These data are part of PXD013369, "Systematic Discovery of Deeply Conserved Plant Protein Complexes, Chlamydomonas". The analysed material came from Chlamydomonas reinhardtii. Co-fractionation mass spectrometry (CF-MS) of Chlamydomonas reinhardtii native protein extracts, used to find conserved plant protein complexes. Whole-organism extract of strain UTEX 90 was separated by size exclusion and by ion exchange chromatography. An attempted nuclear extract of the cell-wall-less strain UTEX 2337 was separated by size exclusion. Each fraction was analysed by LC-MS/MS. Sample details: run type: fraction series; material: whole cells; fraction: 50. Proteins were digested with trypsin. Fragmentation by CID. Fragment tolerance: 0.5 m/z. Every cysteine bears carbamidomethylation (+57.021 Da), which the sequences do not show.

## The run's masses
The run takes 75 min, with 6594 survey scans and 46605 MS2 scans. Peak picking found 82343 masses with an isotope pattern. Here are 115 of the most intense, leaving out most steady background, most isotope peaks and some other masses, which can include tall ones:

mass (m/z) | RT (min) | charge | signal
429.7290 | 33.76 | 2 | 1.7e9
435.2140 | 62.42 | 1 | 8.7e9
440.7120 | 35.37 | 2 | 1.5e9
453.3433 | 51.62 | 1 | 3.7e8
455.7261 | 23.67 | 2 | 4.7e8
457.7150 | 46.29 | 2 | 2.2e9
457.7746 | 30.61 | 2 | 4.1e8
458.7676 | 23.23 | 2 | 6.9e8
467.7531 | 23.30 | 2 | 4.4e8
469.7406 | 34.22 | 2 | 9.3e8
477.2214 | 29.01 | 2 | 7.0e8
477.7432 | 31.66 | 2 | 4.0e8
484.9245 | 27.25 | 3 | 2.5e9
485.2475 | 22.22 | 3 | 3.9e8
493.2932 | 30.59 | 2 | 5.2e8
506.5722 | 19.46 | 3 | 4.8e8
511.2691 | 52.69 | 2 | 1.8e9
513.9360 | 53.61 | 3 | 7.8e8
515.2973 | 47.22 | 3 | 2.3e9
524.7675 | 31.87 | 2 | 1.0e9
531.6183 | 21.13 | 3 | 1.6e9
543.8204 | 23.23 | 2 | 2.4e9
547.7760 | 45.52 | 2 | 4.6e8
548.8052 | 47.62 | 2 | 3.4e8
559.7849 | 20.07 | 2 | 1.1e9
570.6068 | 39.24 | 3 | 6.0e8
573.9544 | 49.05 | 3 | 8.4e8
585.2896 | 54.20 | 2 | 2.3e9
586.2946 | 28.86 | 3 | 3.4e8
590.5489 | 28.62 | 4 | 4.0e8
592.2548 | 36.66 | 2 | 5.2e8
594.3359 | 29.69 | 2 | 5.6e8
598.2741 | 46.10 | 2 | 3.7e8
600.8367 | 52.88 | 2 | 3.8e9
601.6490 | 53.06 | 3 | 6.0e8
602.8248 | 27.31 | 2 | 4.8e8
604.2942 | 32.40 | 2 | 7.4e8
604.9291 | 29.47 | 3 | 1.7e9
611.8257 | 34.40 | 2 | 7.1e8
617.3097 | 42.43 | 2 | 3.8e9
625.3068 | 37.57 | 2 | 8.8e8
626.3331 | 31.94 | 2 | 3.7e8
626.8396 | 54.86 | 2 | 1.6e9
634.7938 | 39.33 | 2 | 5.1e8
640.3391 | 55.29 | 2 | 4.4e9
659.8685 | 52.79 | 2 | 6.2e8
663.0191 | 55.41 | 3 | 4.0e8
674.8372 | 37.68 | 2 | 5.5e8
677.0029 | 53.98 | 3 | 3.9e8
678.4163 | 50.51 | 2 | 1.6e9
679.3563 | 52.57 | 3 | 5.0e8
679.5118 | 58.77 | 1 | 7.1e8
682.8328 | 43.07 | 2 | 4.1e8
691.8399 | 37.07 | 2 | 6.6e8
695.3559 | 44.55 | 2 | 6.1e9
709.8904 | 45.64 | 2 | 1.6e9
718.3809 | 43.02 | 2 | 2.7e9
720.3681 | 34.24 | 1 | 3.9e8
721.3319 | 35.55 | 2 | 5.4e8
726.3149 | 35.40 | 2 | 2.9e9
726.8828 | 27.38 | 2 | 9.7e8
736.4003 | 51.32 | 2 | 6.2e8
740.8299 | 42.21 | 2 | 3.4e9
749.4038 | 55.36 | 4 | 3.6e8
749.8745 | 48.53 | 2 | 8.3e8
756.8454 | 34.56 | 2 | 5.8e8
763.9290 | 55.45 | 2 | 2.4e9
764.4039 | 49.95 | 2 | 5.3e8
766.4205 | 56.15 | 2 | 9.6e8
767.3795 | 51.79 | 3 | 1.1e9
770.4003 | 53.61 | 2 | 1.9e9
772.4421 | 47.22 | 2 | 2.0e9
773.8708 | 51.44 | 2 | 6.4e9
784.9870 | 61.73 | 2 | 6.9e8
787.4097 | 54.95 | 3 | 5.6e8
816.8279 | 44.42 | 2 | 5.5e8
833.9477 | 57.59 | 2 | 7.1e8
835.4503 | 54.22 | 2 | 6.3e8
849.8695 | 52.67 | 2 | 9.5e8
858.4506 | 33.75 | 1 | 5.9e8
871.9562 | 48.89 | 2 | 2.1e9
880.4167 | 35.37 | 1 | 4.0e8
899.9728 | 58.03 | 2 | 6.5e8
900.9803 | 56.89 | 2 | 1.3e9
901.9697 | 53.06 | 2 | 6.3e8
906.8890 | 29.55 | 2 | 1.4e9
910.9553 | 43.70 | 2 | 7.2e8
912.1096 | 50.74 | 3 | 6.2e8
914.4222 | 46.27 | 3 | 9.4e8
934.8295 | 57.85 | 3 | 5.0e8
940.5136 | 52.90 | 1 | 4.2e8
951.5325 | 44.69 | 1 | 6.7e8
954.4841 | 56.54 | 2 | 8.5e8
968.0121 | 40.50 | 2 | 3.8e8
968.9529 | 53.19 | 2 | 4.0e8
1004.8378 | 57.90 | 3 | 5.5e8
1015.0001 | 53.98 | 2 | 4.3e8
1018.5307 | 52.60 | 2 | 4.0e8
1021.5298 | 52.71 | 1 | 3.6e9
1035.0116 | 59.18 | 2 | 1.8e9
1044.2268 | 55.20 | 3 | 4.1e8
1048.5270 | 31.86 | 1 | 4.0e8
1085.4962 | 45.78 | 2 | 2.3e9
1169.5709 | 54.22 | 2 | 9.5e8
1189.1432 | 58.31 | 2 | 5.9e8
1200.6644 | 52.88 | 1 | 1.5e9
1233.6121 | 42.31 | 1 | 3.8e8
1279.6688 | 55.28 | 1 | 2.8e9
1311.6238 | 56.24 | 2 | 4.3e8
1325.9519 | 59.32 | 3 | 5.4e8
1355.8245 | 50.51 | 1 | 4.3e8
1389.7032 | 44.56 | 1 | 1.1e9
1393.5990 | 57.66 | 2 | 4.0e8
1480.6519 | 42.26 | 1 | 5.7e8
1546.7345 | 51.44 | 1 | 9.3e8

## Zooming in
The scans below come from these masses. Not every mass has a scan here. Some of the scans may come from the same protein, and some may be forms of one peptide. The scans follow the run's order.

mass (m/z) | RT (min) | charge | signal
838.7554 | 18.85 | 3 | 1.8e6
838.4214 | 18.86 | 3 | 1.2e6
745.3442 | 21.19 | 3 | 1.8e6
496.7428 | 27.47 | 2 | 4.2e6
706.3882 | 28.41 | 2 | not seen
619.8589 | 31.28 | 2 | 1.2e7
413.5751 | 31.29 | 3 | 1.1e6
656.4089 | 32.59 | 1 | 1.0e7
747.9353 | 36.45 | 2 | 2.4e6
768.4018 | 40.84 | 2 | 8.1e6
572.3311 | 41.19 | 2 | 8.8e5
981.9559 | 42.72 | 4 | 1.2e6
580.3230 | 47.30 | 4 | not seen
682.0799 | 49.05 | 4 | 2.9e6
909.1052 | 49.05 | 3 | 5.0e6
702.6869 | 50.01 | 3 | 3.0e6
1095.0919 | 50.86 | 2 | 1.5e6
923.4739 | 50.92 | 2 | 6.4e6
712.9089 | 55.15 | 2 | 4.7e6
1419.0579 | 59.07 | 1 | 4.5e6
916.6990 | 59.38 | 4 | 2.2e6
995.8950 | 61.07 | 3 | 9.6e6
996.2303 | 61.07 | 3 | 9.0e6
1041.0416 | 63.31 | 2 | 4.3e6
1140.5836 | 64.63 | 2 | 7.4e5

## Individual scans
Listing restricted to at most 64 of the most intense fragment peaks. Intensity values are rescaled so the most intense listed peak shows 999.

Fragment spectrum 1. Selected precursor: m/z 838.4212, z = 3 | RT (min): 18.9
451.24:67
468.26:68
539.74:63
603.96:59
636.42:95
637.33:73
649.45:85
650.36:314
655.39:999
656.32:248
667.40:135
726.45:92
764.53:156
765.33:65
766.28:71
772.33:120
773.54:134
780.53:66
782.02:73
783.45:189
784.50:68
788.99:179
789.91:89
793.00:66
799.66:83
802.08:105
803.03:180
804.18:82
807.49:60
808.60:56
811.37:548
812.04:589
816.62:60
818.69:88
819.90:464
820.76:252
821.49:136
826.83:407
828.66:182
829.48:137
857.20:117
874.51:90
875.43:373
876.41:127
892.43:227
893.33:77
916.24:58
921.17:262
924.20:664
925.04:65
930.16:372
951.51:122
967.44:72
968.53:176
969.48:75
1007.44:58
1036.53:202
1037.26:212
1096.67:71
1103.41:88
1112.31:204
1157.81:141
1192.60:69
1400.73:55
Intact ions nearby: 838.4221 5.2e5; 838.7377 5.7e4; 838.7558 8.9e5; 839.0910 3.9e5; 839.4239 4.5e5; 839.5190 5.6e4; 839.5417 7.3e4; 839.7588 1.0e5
Fragment assignments:
ion	m/z
y7	655.39
y8	726.45
y9	783.45
y11	968.53
y12	1096.67
y18^2	811.37
y20^2	875.43
y21^2	924.20
y24^2	1036.53
y27^2	1157.81
y27^3	772.33
b8	667.40
b10	821.49
b11	892.43
b18^2	773.54
b22^2	930.16
b26^2	1112.31
y11-NH3	951.51
b8-H2O	649.45
b8-NH3	650.36
b11-H2O	874.51
b16-H2O^2	636.42
b17-NH3	1400.73
b22-H2O^2	921.17
b18-H2O^2 or b9	764.53
y7+i	656.32
y9+i	784.50
b11+i	893.33
Candidates, best first:
1. QAGGKPGAPGAPGAGDQQQGGAPPAVGSK	very high, 99%

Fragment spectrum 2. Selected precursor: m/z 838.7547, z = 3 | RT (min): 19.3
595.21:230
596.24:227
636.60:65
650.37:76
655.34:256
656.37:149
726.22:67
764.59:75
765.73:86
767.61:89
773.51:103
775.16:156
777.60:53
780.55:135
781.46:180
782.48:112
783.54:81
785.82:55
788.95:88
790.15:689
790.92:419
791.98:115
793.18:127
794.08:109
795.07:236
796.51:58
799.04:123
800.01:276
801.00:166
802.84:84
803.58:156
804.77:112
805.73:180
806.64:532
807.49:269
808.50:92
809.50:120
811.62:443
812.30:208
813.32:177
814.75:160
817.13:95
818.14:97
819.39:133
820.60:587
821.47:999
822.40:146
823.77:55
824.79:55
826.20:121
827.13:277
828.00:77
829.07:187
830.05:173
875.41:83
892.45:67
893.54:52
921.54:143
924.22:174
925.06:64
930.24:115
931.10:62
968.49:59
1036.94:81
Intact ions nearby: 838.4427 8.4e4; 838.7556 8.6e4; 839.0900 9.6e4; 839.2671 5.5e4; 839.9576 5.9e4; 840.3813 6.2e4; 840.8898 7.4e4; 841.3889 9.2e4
Fragment assignments:
ion	m/z
y7	655.34
y11	968.49
y18^2	811.62
y21^2	924.22
b10	821.47
b11	892.45
b18^2	773.51
b22^2	930.24
b8-NH3	650.37
y20^2 or b11-NH3	875.41
b10+i	822.40
Candidates, best first:
1. QAGGKPGAPGAPGAGDQQQGGAPPAVGSK isolated at M+1	moderate, 80%

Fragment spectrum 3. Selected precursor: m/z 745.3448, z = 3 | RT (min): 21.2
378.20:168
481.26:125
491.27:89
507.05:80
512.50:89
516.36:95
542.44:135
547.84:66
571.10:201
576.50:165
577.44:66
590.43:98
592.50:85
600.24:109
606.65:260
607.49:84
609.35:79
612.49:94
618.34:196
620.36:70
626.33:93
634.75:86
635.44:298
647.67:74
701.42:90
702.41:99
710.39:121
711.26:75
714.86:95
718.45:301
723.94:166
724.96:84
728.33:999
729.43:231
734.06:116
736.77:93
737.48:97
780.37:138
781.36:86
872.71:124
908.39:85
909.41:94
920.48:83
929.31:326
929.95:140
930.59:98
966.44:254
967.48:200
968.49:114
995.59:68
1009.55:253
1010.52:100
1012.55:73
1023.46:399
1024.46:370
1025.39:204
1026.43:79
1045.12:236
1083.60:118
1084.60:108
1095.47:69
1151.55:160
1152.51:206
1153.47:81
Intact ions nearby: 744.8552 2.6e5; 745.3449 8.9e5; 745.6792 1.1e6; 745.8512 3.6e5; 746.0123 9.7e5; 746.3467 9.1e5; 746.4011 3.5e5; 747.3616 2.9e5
Fragment assignments:
ion	m/z
y3	378.20
y4	491.27
y5	620.36
y6	780.37
y7	909.41
y8	966.44
y9	1023.46
y10^2	547.84
y11	1151.55
y11^2	576.50
y13^2	647.67
b11	1012.55
b11^2	507.05
b12	1083.60
b12^2	542.44
b13^2	571.10
b14^2	606.65
b15^2	634.75
b17^2	728.33
b19^2	872.71
b20^2	929.31
y6+i	781.36
y8+i	967.48
Candidates, best first:
1. VKQEEAAGGAAAGAGGECELCAK	very high, 99%

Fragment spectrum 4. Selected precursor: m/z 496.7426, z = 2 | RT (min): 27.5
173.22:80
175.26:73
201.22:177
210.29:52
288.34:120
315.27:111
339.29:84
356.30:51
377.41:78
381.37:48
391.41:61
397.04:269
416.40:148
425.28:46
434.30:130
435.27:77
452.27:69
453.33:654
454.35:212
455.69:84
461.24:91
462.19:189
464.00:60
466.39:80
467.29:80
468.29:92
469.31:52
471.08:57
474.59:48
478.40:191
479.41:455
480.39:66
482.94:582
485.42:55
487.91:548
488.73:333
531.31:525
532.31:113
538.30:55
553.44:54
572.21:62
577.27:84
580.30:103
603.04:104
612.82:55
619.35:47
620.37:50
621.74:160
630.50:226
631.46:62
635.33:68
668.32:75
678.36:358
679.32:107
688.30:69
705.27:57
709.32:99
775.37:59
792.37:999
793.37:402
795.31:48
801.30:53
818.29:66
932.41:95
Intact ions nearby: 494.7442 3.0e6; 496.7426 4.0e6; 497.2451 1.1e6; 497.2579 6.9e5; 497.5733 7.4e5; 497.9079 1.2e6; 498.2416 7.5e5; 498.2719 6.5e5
Fragment assignments:
ion	m/z
y1	175.26
y2	288.34
y3	416.40
y4	531.31
y5	678.36
y6	792.37
y6^2	397.04
y7^2	461.24
b2	201.22
b3	315.27
b4	462.19
b5	577.27
b6	705.27
b7	818.29
y6-NH3	775.37
b6-NH3	688.30
b7-NH3	801.30
a2	173.22
a4	434.30
p-H2O^2	487.91
y4+i	532.31
y5+i	679.32
y6+i	793.37
Candidates, best first:
1. AENFDQLR	very high, 99%

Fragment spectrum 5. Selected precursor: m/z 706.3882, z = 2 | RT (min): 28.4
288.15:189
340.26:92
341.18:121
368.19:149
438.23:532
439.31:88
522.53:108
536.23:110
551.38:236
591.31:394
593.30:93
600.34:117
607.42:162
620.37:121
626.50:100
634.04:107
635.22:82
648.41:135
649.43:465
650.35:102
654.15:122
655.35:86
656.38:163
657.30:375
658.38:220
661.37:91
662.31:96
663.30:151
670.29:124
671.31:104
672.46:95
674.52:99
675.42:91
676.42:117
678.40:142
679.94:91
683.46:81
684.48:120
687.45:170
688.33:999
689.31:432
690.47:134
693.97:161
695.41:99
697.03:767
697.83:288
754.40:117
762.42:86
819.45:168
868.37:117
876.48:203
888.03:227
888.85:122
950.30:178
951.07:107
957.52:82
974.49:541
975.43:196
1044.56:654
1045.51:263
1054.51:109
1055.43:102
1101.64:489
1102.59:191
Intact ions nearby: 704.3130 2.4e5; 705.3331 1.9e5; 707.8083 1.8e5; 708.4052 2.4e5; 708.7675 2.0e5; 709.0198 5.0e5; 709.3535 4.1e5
Fragment assignments:
ion	m/z
y3	341.18
y4	438.23
y5	551.38
y6	648.41
y8	762.42
y9	819.45
y10	876.48
y12	1044.56
y13	1101.64
y15^2	649.43
b5	368.19
b7	536.23
b8	593.30
b13	974.49
y7-H2O	687.45
a5	340.26
p-H2O^2	697.03
y4+i	439.31
b13+i	975.43
y12+i	1045.51
y13+i	1102.59
Candidates, best first:
1. GGPVGPAGGGGPLPPPK	very high, 99%

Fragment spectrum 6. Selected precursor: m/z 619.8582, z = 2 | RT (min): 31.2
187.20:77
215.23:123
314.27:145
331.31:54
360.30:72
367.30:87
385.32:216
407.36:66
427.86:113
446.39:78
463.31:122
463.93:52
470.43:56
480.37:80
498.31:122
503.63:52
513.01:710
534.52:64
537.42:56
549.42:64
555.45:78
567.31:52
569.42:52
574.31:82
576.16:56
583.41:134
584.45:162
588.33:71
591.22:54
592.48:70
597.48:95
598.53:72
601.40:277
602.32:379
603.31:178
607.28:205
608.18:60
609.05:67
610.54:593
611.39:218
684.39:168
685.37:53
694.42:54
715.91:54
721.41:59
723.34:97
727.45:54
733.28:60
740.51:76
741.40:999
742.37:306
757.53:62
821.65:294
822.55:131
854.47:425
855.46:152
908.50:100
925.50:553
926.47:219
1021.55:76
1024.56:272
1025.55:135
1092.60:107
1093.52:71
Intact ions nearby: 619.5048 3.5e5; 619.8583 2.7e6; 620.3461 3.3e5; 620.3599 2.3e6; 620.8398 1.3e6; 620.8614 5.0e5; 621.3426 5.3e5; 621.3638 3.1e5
Fragment assignments:
ion	m/z
y3	331.31
y4	446.39
y5	583.41
y6	684.39
y7	741.40
y8	854.47
y8^2	427.86
y9	925.50
y9^2	463.31
y10	1024.56
y10^2	513.01
y11^2	569.42
b2	215.23
b3	314.27
b4	385.32
b5	498.31
b6	555.45
b9	908.50
b10	1021.55
b11	1092.60
y7-H2O	723.34
b4-H2O	367.30
b5-H2O	480.37
b6-H2O	537.42
a2	187.20
a5	470.43
p-H2O^2	610.54
y6+i	685.37
y7+i	742.37
y8+i	855.46
y9+i	926.47
y10+i	1025.55
b11+i	1093.52
Candidates, best first:
1. TLVAIGTHDLAK	very high, 99%

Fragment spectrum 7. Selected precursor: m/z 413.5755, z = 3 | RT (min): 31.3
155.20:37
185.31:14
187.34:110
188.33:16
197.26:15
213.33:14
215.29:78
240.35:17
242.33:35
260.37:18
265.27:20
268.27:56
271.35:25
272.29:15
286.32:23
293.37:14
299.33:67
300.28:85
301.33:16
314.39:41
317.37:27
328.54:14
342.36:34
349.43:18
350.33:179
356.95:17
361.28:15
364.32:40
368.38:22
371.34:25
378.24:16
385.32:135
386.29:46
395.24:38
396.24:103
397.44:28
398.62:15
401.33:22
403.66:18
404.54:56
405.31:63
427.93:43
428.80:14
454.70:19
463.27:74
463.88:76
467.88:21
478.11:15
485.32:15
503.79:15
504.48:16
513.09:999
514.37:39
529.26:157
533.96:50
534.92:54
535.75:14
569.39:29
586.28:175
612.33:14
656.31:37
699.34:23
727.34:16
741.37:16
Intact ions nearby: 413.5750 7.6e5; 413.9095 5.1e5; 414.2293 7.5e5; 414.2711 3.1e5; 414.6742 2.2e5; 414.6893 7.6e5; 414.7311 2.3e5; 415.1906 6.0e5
The same neutral mass as scan 6, at another charge and at about the same time. Recurring here: scan 6's b2, b4, y8^2, y10^2 and y11^2.
Fragment assignments:
ion	m/z
y7^2	371.34
y8^2	427.93
y10^2	513.09
y11^2	569.39
b2	215.29
b4	385.32
a2	187.34
a3	286.32
b4+i	386.29
Candidates, best first:
1. TLVAIGTHDLAK	very high, 99%

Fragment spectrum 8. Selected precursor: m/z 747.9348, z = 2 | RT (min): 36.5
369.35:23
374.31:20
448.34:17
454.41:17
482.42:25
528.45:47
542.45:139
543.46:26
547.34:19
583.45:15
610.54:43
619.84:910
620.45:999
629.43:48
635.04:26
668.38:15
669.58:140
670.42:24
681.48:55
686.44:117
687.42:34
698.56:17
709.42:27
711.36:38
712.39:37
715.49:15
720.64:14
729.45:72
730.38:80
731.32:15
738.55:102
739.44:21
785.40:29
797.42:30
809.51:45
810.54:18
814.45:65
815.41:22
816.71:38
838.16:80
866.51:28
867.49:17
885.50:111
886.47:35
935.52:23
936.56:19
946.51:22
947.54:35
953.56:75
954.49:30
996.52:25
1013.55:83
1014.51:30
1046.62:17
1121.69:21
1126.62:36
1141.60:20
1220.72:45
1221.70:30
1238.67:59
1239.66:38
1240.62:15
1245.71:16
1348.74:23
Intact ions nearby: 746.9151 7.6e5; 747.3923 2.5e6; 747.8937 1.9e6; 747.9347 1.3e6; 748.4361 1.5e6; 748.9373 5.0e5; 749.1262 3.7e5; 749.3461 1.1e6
Fragment assignments:
ion	m/z
y3	374.31
y5	542.45
y6	629.43
y7	686.44
y8	814.45
y9	885.50
y10	1013.55
y11	1126.62
y13^2	635.04
b4	369.35
b5	482.42
b6	610.54
b7	681.48
b8	809.51
b9	866.51
b10	953.56
b12	1121.69
b13	1220.72
b14	1348.74
y7-H2O	668.38
y8-NH3	797.42
y10-NH3	996.52
b10-H2O	935.52
y5+i	543.46
y7+i	687.42
b8+i	810.54
y8+i	815.41
y9+i	886.47
b10+i	954.49
y10+i	1014.51
b13+i	1221.70
Candidates, best first:
1. LLAALQAQGSPAVQK	very high, 99%

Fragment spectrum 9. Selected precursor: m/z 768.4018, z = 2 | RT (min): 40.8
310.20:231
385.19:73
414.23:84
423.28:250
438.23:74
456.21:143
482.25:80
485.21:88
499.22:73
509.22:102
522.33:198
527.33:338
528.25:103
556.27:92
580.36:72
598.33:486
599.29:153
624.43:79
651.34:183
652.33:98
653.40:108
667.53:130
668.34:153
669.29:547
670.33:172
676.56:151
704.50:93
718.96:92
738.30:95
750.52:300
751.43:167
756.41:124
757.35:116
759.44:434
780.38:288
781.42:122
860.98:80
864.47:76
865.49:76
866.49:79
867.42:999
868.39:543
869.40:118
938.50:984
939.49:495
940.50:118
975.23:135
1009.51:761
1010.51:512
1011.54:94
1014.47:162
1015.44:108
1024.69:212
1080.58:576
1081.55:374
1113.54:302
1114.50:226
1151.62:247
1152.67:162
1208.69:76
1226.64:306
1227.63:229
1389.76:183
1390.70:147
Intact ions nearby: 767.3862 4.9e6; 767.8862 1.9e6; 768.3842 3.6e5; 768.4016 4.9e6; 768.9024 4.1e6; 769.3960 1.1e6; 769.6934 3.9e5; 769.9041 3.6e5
Fragment assignments:
ion	m/z
y2	310.20
y3	423.28
y4	522.33
y5	651.34
y6	780.38
y7	867.42
y8	938.50
y9	1009.51
y10	1080.58
y11	1151.62
y13^2	676.56
b4	385.19
b5	456.21
b6	527.33
b7	598.33
b8	669.29
b9	756.41
b11	1014.47
b12	1113.54
b13	1226.64
b14	1389.76
y13-H2O^2	667.53
b5-H2O	438.23
b6-H2O	509.22
b7-H2O	580.36
b9-H2O	738.30
b13-H2O	1208.69
a6	499.22
p-H2O^2	759.44
b6+i	528.25
b7+i	599.29
y5+i	652.33
b8+i	670.33
y6+i	781.42
y7+i	868.39
y8+i	939.49
y9+i	1010.51
b11+i	1015.44
y10+i	1081.55
b12+i	1114.50
y11+i	1152.67
b13+i	1227.63
b14+i	1390.70
Candidates, best first:
1. LAAEAAAASEEVIYK	very high, 99%

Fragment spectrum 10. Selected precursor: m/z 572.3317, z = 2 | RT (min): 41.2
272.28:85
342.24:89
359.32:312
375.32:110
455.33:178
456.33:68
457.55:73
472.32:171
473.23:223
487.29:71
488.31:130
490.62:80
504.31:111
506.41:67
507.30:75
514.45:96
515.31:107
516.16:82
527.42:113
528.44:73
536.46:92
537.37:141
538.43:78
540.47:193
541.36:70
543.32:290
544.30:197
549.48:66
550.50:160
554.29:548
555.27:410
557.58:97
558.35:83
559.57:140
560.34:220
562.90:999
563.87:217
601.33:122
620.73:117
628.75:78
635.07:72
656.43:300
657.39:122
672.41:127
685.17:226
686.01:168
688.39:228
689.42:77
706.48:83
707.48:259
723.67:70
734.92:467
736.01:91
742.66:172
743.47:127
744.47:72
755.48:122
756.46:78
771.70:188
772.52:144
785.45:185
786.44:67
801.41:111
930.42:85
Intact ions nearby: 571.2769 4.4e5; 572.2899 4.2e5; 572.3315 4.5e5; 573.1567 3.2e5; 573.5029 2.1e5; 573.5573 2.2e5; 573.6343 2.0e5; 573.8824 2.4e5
Fragment assignments:
ion	m/z
y3	359.32
y4	472.32
y5	543.32
y6	656.43
y7	755.48
y9^2	487.29
b5	488.31
b6	601.33
b7	672.41
b8	785.45
y3-NH3	342.24
y4-NH3	455.33
y2 or y5^2	272.28
p-H2O^2	562.90
y4-NH3+i	456.33
y6+i	657.39
y7+i	756.46
b8+i	786.44
Candidates, best first:
1. LGAM[Oxidation]VLALSPR	very high, 99%

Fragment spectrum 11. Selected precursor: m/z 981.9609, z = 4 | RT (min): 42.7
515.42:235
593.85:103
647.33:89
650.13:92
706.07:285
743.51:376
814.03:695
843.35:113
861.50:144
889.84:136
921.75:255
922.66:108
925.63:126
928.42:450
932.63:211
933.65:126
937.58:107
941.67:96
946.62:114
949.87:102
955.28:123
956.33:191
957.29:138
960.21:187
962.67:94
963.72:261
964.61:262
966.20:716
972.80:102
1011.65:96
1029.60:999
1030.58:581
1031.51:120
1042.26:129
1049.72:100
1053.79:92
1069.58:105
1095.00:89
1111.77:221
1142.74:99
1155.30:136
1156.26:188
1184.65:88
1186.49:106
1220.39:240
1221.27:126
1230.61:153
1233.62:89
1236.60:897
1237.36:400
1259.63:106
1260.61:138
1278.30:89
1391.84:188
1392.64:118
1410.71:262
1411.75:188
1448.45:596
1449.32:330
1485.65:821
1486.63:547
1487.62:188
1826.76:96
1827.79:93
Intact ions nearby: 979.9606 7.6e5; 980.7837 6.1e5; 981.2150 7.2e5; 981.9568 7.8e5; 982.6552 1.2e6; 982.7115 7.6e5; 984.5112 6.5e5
Fragment assignments: none made
Candidates, best first: unidentified

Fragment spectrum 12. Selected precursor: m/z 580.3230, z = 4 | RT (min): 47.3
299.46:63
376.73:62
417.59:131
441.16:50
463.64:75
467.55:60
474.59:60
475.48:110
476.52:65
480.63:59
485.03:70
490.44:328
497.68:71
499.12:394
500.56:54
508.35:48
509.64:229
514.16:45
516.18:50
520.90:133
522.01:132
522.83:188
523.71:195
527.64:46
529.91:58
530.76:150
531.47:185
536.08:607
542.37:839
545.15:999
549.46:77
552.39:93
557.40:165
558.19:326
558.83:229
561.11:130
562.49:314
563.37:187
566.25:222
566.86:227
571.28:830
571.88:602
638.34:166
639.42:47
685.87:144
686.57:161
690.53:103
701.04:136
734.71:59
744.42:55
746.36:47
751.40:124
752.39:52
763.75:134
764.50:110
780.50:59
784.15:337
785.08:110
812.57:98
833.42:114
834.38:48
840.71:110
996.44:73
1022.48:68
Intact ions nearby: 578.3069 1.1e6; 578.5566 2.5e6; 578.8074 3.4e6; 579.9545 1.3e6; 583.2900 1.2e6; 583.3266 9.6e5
Fragment assignments: none made
Candidates, best first: unidentified

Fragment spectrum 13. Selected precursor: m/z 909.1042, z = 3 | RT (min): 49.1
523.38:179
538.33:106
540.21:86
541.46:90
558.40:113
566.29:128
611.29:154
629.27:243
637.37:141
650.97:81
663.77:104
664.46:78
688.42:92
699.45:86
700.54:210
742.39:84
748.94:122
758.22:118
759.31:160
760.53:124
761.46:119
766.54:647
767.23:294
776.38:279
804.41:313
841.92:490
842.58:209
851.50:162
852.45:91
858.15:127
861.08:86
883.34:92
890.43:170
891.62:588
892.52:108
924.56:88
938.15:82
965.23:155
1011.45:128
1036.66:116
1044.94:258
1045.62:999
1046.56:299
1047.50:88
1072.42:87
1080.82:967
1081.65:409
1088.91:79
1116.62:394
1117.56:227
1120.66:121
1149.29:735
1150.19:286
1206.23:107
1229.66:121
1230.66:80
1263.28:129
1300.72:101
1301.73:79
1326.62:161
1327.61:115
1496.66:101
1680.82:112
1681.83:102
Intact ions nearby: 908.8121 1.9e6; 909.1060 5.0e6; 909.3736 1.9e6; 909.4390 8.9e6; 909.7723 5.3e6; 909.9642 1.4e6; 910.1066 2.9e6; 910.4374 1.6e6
Fragment assignments:
ion	m/z
y6	688.42
y7	851.50
y9	1045.62
y9^2	523.38
y10	1116.62
y11	1229.66
y12	1300.72
y12^2	650.97
y13^2	700.54
y14^2	758.22
y16^2	858.15
y18^2	965.23
y19^2	1044.94
y20^2	1080.82
y21^2	1149.29
y21^3	766.54
y22^3	804.41
y23^3	841.92
b5	566.29
b6	637.37
b9	1011.45
b12	1326.62
b12^2	663.77
b14	1496.66
b16	1680.82
b18^2	938.15
y8-H2O	890.43
a5	538.33
b14^2 or y14-H2O^2	748.94
y7+i	852.45
y9+i	1046.56
y10+i	1117.56
y11+i	1230.66
y12+i	1301.73
b12+i	1327.61
b16+i	1681.83
Candidates, best first:
1. SDILHACDVAEDVAIAHGYNNIATR	very high, 99%

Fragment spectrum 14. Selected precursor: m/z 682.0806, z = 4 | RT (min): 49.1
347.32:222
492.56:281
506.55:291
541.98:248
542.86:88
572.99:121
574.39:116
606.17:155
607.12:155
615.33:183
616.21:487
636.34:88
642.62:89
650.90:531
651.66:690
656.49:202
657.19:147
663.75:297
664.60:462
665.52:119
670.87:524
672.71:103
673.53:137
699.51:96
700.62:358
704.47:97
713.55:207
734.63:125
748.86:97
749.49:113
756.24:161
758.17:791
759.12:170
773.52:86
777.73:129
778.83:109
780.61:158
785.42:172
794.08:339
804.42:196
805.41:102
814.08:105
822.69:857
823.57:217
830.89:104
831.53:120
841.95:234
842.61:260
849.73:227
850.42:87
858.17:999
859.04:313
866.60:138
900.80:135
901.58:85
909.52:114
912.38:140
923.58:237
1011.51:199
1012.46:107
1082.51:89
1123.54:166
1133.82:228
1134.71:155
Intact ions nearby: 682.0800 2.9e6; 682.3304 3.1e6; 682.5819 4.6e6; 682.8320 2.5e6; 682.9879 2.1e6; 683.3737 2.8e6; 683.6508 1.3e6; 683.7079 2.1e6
The same neutral mass as scan 13, at another charge and at about the same time. The peaks in common include scan 13's b9, b12^2, y12^2, y13^2, y14^2 and y16^2.
Fragment assignments:
ion	m/z
y3	347.32
y5	574.39
y12^2	650.90
y13^2	700.62
y14^2	758.17
y15^2	822.69
y16^2	858.17
b8	912.38
b9	1011.51
b10	1082.51
b10^2	541.98
b12^2	663.75
b13^2	713.55
b17^2	909.52
b21^2	1133.82
b22^3	794.08
b13-H2O^2	704.47
b14^2 or y14-H2O^2	748.86
b9+i	1012.46
Candidates, best first:
1. SDILHACDVAEDVAIAHGYNNIATR	very high, 99%

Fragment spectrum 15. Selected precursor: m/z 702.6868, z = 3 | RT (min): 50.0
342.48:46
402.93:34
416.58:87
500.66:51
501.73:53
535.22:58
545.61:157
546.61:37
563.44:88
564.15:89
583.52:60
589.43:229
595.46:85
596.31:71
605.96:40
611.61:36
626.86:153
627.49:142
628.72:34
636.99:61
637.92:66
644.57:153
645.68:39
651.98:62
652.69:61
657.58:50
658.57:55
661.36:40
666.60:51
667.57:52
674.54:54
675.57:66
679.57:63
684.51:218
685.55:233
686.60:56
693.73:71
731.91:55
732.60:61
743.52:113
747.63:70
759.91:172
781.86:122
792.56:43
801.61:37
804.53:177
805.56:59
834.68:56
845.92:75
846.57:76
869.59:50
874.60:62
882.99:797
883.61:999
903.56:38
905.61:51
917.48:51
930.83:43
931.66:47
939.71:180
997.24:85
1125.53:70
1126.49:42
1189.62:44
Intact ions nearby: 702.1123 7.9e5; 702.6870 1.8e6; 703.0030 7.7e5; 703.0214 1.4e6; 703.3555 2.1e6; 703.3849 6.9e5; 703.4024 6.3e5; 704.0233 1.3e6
Fragment assignments:
ion	m/z
y4	416.58
y5	545.61
y6	644.57
y7	804.53
y14^2	834.68
y15^2	882.99
y15^3	589.43
y16^2	939.71
y16^3	626.86
y17^2	997.24
b10^2	595.46
b13^2	781.86
y6-NH3	627.49
y5+i	546.61
y6+i	645.68
y7+i	805.56
Candidates, best first:
1. IDIPANRYDMLCVEGIAR	very high, 99%

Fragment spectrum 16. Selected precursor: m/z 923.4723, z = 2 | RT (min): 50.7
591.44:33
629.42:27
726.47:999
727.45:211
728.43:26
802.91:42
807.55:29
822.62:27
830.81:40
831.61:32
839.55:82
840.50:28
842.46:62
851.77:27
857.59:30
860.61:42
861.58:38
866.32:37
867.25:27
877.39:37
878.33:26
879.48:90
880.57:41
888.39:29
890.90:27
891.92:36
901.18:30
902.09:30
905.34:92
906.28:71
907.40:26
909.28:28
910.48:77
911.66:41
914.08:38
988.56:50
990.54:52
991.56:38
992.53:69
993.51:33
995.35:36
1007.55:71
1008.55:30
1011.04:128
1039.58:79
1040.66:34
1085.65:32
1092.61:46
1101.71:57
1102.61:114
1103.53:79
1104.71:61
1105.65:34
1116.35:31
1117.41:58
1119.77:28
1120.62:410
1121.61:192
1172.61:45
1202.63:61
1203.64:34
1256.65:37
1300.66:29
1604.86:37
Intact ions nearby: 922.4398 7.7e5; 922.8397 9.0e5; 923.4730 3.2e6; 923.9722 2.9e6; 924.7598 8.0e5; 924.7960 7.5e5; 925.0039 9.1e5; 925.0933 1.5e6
Fragment assignments:
ion	m/z
y5	629.42
y6	726.47
y7	839.55
y8	910.48
y9	1039.58
y10	1202.63
y14	1604.86
y14^2	802.91
b7	807.55
b9	1007.55
b10	1120.62
b9-NH3	990.54
b10-H2O	1102.61
a10	1092.61
y6+i	727.45
y7+i	840.50
y8+i	911.66
b9-NH3+i	991.56
b9+i	1008.55
y9+i	1040.66
b10+i	1121.61
y10+i	1203.64
Candidates, best first:
1. IQGPFTYEALPPEDIR	very high, 99%

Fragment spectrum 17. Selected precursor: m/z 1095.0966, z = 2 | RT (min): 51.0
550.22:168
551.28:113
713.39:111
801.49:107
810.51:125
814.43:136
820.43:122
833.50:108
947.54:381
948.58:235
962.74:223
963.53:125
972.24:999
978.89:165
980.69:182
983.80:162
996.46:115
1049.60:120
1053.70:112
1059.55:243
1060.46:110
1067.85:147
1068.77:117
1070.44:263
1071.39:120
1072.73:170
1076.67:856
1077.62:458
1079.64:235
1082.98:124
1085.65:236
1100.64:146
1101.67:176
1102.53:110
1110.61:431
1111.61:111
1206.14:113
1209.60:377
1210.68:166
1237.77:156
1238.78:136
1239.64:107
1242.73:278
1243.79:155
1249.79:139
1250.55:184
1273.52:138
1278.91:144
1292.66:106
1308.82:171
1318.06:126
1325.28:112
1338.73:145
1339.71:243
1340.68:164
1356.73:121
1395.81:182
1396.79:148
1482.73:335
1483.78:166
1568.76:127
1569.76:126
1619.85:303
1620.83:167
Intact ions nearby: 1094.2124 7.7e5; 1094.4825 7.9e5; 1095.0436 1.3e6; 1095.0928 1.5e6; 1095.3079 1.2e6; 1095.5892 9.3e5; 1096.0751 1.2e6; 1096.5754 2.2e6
Fragment assignments:
ion	m/z
y8	947.54
y9	1110.61
y10	1209.60
y11	1308.82
y12	1395.81
y13	1482.73
y14	1619.85
y14^2	810.51
y17^2	972.24
b9	980.69
b10	1079.64
b11	1242.73
b12	1339.71
y7-NH3	833.50
y8+i	948.58
y9+i	1111.61
y10+i	1210.68
b11+i	1243.79
b12+i	1340.68
y12+i	1396.79
y13+i	1483.78
y14+i	1620.83
Candidates, best first:
1. FVPIIHSSVVYPVIYDANR	very high, 99%

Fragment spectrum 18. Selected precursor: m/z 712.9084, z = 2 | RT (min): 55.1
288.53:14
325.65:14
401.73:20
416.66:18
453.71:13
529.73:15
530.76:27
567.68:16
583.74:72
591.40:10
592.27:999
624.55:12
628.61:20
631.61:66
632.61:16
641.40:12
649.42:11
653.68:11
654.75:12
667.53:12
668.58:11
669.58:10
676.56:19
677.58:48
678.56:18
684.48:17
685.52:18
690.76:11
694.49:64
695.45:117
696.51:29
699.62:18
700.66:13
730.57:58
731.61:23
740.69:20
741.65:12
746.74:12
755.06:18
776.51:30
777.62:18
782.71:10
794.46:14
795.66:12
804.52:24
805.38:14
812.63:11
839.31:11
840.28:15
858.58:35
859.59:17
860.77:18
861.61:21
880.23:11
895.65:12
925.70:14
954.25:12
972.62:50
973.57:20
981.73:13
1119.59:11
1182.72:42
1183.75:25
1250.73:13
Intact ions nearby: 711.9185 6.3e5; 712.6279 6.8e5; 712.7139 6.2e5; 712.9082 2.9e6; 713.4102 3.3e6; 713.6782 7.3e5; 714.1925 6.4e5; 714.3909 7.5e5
Fragment assignments:
ion	m/z
y5	631.61
y6	730.57
y7	858.58
y8	972.62
y10	1182.72
y10^2	592.27
b6	695.45
b6-H2O	677.58
b7-H2O	776.51
y5+i	632.61
b6-H2O+i	678.56
b6+i	696.51
y6+i	731.61
b7-H2O+i	777.62
y7+i	859.59
y8+i	973.57
y10+i	1183.75
Candidates, best first:
1. ELPLNQVTELLR	very high, 99%

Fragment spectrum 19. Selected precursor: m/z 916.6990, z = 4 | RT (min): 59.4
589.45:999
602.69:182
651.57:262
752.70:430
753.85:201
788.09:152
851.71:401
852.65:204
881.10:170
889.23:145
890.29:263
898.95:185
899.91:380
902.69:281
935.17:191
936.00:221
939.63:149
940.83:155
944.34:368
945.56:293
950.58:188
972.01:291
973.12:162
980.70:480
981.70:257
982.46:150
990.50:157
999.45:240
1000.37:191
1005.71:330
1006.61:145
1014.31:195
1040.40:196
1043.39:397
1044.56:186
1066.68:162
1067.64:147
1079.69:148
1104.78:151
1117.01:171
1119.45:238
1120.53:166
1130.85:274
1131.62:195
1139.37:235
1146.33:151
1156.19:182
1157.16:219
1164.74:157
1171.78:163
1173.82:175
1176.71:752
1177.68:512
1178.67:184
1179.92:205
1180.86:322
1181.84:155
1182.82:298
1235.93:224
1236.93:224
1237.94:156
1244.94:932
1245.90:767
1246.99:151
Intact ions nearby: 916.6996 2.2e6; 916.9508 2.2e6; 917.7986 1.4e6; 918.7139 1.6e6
Fragment assignments:
ion	m/z
y6	651.57
y7	752.70
y8	851.71
y9	980.70
y10	1079.69
y11	1176.71
b10	1104.78
b16^2	944.34
b19^2	1130.85
b21^2	1244.94
b11-H2O	1173.82
y7+i	753.85
y8+i	852.65
y9+i	981.70
y11+i	1177.68
Candidates, best first:
1. VVLNTVVTMFSEYCSRPFEVEPVEVTDAFGNK	high, 90%

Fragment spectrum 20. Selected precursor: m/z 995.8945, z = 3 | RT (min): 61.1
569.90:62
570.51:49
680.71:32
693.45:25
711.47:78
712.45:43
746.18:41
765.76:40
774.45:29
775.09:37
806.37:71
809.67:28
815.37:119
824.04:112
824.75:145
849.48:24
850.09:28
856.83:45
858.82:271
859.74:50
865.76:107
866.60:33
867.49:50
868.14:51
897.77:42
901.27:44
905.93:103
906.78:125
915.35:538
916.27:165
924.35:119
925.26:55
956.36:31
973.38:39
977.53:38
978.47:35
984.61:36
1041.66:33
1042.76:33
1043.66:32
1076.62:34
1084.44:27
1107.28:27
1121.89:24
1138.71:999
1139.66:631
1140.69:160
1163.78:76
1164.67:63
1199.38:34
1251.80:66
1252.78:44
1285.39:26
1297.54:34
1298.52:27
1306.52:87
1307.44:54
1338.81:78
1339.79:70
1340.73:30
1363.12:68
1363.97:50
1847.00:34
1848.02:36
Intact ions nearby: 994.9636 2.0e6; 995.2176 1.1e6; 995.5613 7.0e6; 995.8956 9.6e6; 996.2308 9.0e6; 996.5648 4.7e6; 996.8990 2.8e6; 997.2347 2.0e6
Fragment assignments:
ion	m/z
y9	984.61
y10	1041.66
y11	1138.71
y11^2	569.90
y12	1251.80
y13	1338.81
b13^2	746.18
b14^2	774.45
b15^2	824.04
b16^2	867.49
b17	1847.00
b17^2	924.35
b21^2	1107.28
b22^2	1163.78
b23^2	1199.38
b25^2	1306.52
b16-H2O^2	858.82
b17-H2O^2	915.35
b15-H2O^2 or b15-NH3^2	815.37
y11+i	1139.66
y12+i	1252.78
y13+i	1339.79
b17+i	1848.02
Candidates, best first:
1. RLDLTTTYVNSLLGVSLPGPDIATLLNK isolated at M+1	high, 90%

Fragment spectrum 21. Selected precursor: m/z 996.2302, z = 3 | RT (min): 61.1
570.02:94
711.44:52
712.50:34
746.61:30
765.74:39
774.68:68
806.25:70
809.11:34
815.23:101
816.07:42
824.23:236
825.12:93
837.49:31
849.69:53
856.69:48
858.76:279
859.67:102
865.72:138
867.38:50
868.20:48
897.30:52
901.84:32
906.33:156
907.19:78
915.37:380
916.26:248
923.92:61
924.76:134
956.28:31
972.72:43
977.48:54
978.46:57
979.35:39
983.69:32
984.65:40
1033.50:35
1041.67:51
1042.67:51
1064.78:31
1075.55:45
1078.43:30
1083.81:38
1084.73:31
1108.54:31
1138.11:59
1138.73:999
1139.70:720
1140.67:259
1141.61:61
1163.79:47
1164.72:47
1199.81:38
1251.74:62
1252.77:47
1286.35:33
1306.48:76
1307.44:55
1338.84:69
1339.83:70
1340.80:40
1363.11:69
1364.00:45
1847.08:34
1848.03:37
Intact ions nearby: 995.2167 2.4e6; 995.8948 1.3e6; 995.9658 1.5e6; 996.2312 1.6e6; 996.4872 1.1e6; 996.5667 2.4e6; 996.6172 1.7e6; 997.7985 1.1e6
Fragment assignments:
ion	m/z
y9	984.65
y10	1041.67
y11	1138.73
y11^2	570.02
y12	1251.74
y13	1338.84
b14^2	774.68
b15^2	824.23
b17	1847.08
b18^2	972.72
b22^2	1163.79
b25^2	1306.48
b26^2	1363.11
b15-H2O^2	815.23
b16-H2O^2	858.76
b17-H2O^2	915.37
y11+i	1139.70
y12+i	1252.77
y13+i	1339.83
b17+i	1848.03
Candidates, best first:
1. RLDLTTTYVNSLLGVSLPGPDIATLLNK isolated at M+2	high, 85%

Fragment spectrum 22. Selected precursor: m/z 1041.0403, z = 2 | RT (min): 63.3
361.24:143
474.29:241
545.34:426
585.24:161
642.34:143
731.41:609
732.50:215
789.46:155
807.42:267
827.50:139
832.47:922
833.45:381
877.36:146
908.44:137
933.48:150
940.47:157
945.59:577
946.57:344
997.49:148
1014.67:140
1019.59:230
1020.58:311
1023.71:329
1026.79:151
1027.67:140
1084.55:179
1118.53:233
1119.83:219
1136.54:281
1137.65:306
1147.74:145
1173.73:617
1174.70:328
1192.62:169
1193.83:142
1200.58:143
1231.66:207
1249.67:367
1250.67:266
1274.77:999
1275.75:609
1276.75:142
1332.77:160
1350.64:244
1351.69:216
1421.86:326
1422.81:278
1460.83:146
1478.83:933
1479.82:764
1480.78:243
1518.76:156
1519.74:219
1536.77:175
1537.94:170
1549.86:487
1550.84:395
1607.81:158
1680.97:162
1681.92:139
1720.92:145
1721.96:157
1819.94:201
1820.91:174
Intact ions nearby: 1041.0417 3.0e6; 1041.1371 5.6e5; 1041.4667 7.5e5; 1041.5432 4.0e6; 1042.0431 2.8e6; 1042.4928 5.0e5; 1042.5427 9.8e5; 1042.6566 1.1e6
Fragment assignments:
ion	m/z
y3	361.24
y4	474.29
y5	545.34
y6	731.41
y7	832.47
y8	945.59
y10	1173.73
y11	1274.77
y12	1421.86
y13	1478.83
y14	1549.86
y15	1680.97
y18^2	997.49
b8	807.42
b9	908.44
b11	1136.54
b12	1249.67
b13	1350.64
b14	1536.77
b15	1607.81
b16	1720.92
b17	1819.94
y13-H2O	1460.83
b6-H2O	585.24
b7-H2O	642.34
b8-H2O	789.46
b11-H2O	1118.53
b12-H2O	1231.66
b13-H2O	1332.77
b14-H2O	1518.76
y6+i	732.50
y7+i	833.45
y8+i	946.57
y10+i	1174.70
b12+i	1250.67
y11+i	1275.75
b13+i	1351.69
y12+i	1422.81
y13+i	1479.82
b14+i	1537.94
y14+i	1550.84
y15+i	1681.92
b16+i	1721.96
b17+i	1820.91
Candidates, best first:
1. SELAMAGFTEVLTWALVSR	very high, 99%

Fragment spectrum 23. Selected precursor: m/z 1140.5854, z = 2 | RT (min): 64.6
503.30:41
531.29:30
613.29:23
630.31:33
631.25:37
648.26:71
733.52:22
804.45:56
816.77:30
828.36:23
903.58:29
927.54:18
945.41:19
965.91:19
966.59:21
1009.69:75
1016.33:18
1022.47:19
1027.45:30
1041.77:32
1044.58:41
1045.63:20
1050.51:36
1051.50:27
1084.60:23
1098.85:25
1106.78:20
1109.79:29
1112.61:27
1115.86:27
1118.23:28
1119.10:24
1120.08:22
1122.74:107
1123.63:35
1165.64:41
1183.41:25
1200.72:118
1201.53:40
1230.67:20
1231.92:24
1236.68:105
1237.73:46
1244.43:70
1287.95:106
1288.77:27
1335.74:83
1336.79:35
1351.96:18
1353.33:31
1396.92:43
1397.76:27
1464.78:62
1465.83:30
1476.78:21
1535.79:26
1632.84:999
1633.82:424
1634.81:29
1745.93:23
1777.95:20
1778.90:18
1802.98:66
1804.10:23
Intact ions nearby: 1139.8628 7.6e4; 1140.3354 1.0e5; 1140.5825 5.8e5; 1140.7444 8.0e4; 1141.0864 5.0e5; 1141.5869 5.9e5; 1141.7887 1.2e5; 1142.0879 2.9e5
Fragment assignments:
ion	m/z
y5	503.30
y7	733.52
y8	804.45
y9	903.58
y10	1050.51
y11	1165.64
y12	1236.68
y13	1335.74
y14	1464.78
y15	1535.79
y16	1632.84
y17	1745.93
y18	1802.98
y20^2	1009.69
b6	648.26
b9	945.41
b10	1044.58
b12	1230.67
b14	1476.78
b17	1777.95
b6-H2O	630.31
b6-NH3	631.25
b9-H2O	927.54
b10-NH3	1027.45
b10+i	1045.63
y10+i	1051.50
y12+i	1237.73
y13+i	1336.79
y14+i	1465.83
y16+i	1633.82
b17+i	1778.90
y18+i	1804.10
Candidates, best first:
1. YVSQGLPAEVADFVAMVLADGK	very high, 99%

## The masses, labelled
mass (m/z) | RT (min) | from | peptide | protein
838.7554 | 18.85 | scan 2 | QAGGKPGAPGAPGAGDQQQGGAPPAVGSK isolated at M+1 (uncertain) | C3H1-type domain-containing protein (A0A2K3D8C6), if the peptide is right
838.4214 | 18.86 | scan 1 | QAGGKPGAPGAPGAGDQQQGGAPPAVGSK | C3H1-type domain-containing protein (A0A2K3D8C6)
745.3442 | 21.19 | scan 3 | VKQEEAAGGAAAGAGGECELCAK | C3H1-type domain-containing protein (A0A2K3D8C6)
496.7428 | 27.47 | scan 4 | AENFDQLR | phenylalanine--tRNA ligase (A0A2K3D1B0)
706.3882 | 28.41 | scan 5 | GGPVGPAGGGGPLPPPK | C3H1-type domain-containing protein (A0A2K3D8C6)
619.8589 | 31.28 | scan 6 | TLVAIGTHDLAK | phenylalanine--tRNA ligase (A0A2K3D1B0)
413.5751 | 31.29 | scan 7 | TLVAIGTHDLAK | phenylalanine--tRNA ligase (A0A2K3D1B0)
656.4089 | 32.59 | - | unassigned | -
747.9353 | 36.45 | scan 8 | LLAALQAQGSPAVQK | C3H1-type domain-containing protein (A0A2K3D8C6)
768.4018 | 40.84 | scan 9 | LAAEAAAASEEVIYK | phenylalanine--tRNA ligase (A0A2K3D1B0)
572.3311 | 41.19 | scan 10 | LGAM[Oxidation]VLALSPR | C3H1-type domain-containing protein (A0A2K3D8C6)
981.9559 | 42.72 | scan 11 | unassigned | -
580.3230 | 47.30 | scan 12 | unassigned | -
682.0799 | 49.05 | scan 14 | SDILHACDVAEDVAIAHGYNNIATR | phenylalanine--tRNA ligase (A0A2K3D1B0)
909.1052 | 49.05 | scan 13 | SDILHACDVAEDVAIAHGYNNIATR | phenylalanine--tRNA ligase (A0A2K3D1B0)
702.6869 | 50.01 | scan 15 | IDIPANRYDMLCVEGIAR | phenylalanine--tRNA ligase (A0A2K3D1B0)
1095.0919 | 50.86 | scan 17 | FVPIIHSSVVYPVIYDANR | phenylalanine--tRNA ligase (A0A2K3D1B0)
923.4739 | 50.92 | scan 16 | IQGPFTYEALPPEDIR | phenylalanine--tRNA ligase (A0A2K3D1B0)
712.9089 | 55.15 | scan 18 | ELPLNQVTELLR | phenylalanine--tRNA ligase (A0A2K3D1B0)
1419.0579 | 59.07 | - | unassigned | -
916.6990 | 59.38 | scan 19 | VVLNTVVTMFSEYCSRPFEVEPVEVTDAFGNK | phenylalanine--tRNA ligase (A0A2K3D1B0)
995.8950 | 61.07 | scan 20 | RLDLTTTYVNSLLGVSLPGPDIATLLNK isolated at M+1 | phenylalanine--tRNA ligase (A0A2K3D1B0)
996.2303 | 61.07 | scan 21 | RLDLTTTYVNSLLGVSLPGPDIATLLNK isolated at M+2 | phenylalanine--tRNA ligase (A0A2K3D1B0)
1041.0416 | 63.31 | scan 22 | SELAMAGFTEVLTWALVSR | phenylalanine--tRNA ligase (A0A2K3D1B0)
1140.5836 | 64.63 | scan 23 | YVSQGLPAEVADFVAMVLADGK | C3H1-type domain-containing protein (A0A2K3D8C6)

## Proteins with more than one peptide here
- Scans 1, 3, 5, 8, 10 and 23: 6 peptides of C3H1-type domain-containing protein (CHLRE_11g476200v5, A0A2K3D8C6). These scans cover residues 350-366, 512-540, 660-682, 691-716 and 769-790 of its 831 residues. Scan 2 may belong here too.
- Scans 4, 6, 7, 9, 13, 14, 15, 16, 17, 18, 19, 20, 21 and 22: 11 peptides of phenylalanine--tRNA ligase (CHLRE_13g603900v5, A0A2K3D1B0). These scans cover residues 61-93, 167-194, 223-241, 278-309, 319-346, 369-393 and 403-441 of its 625 residues.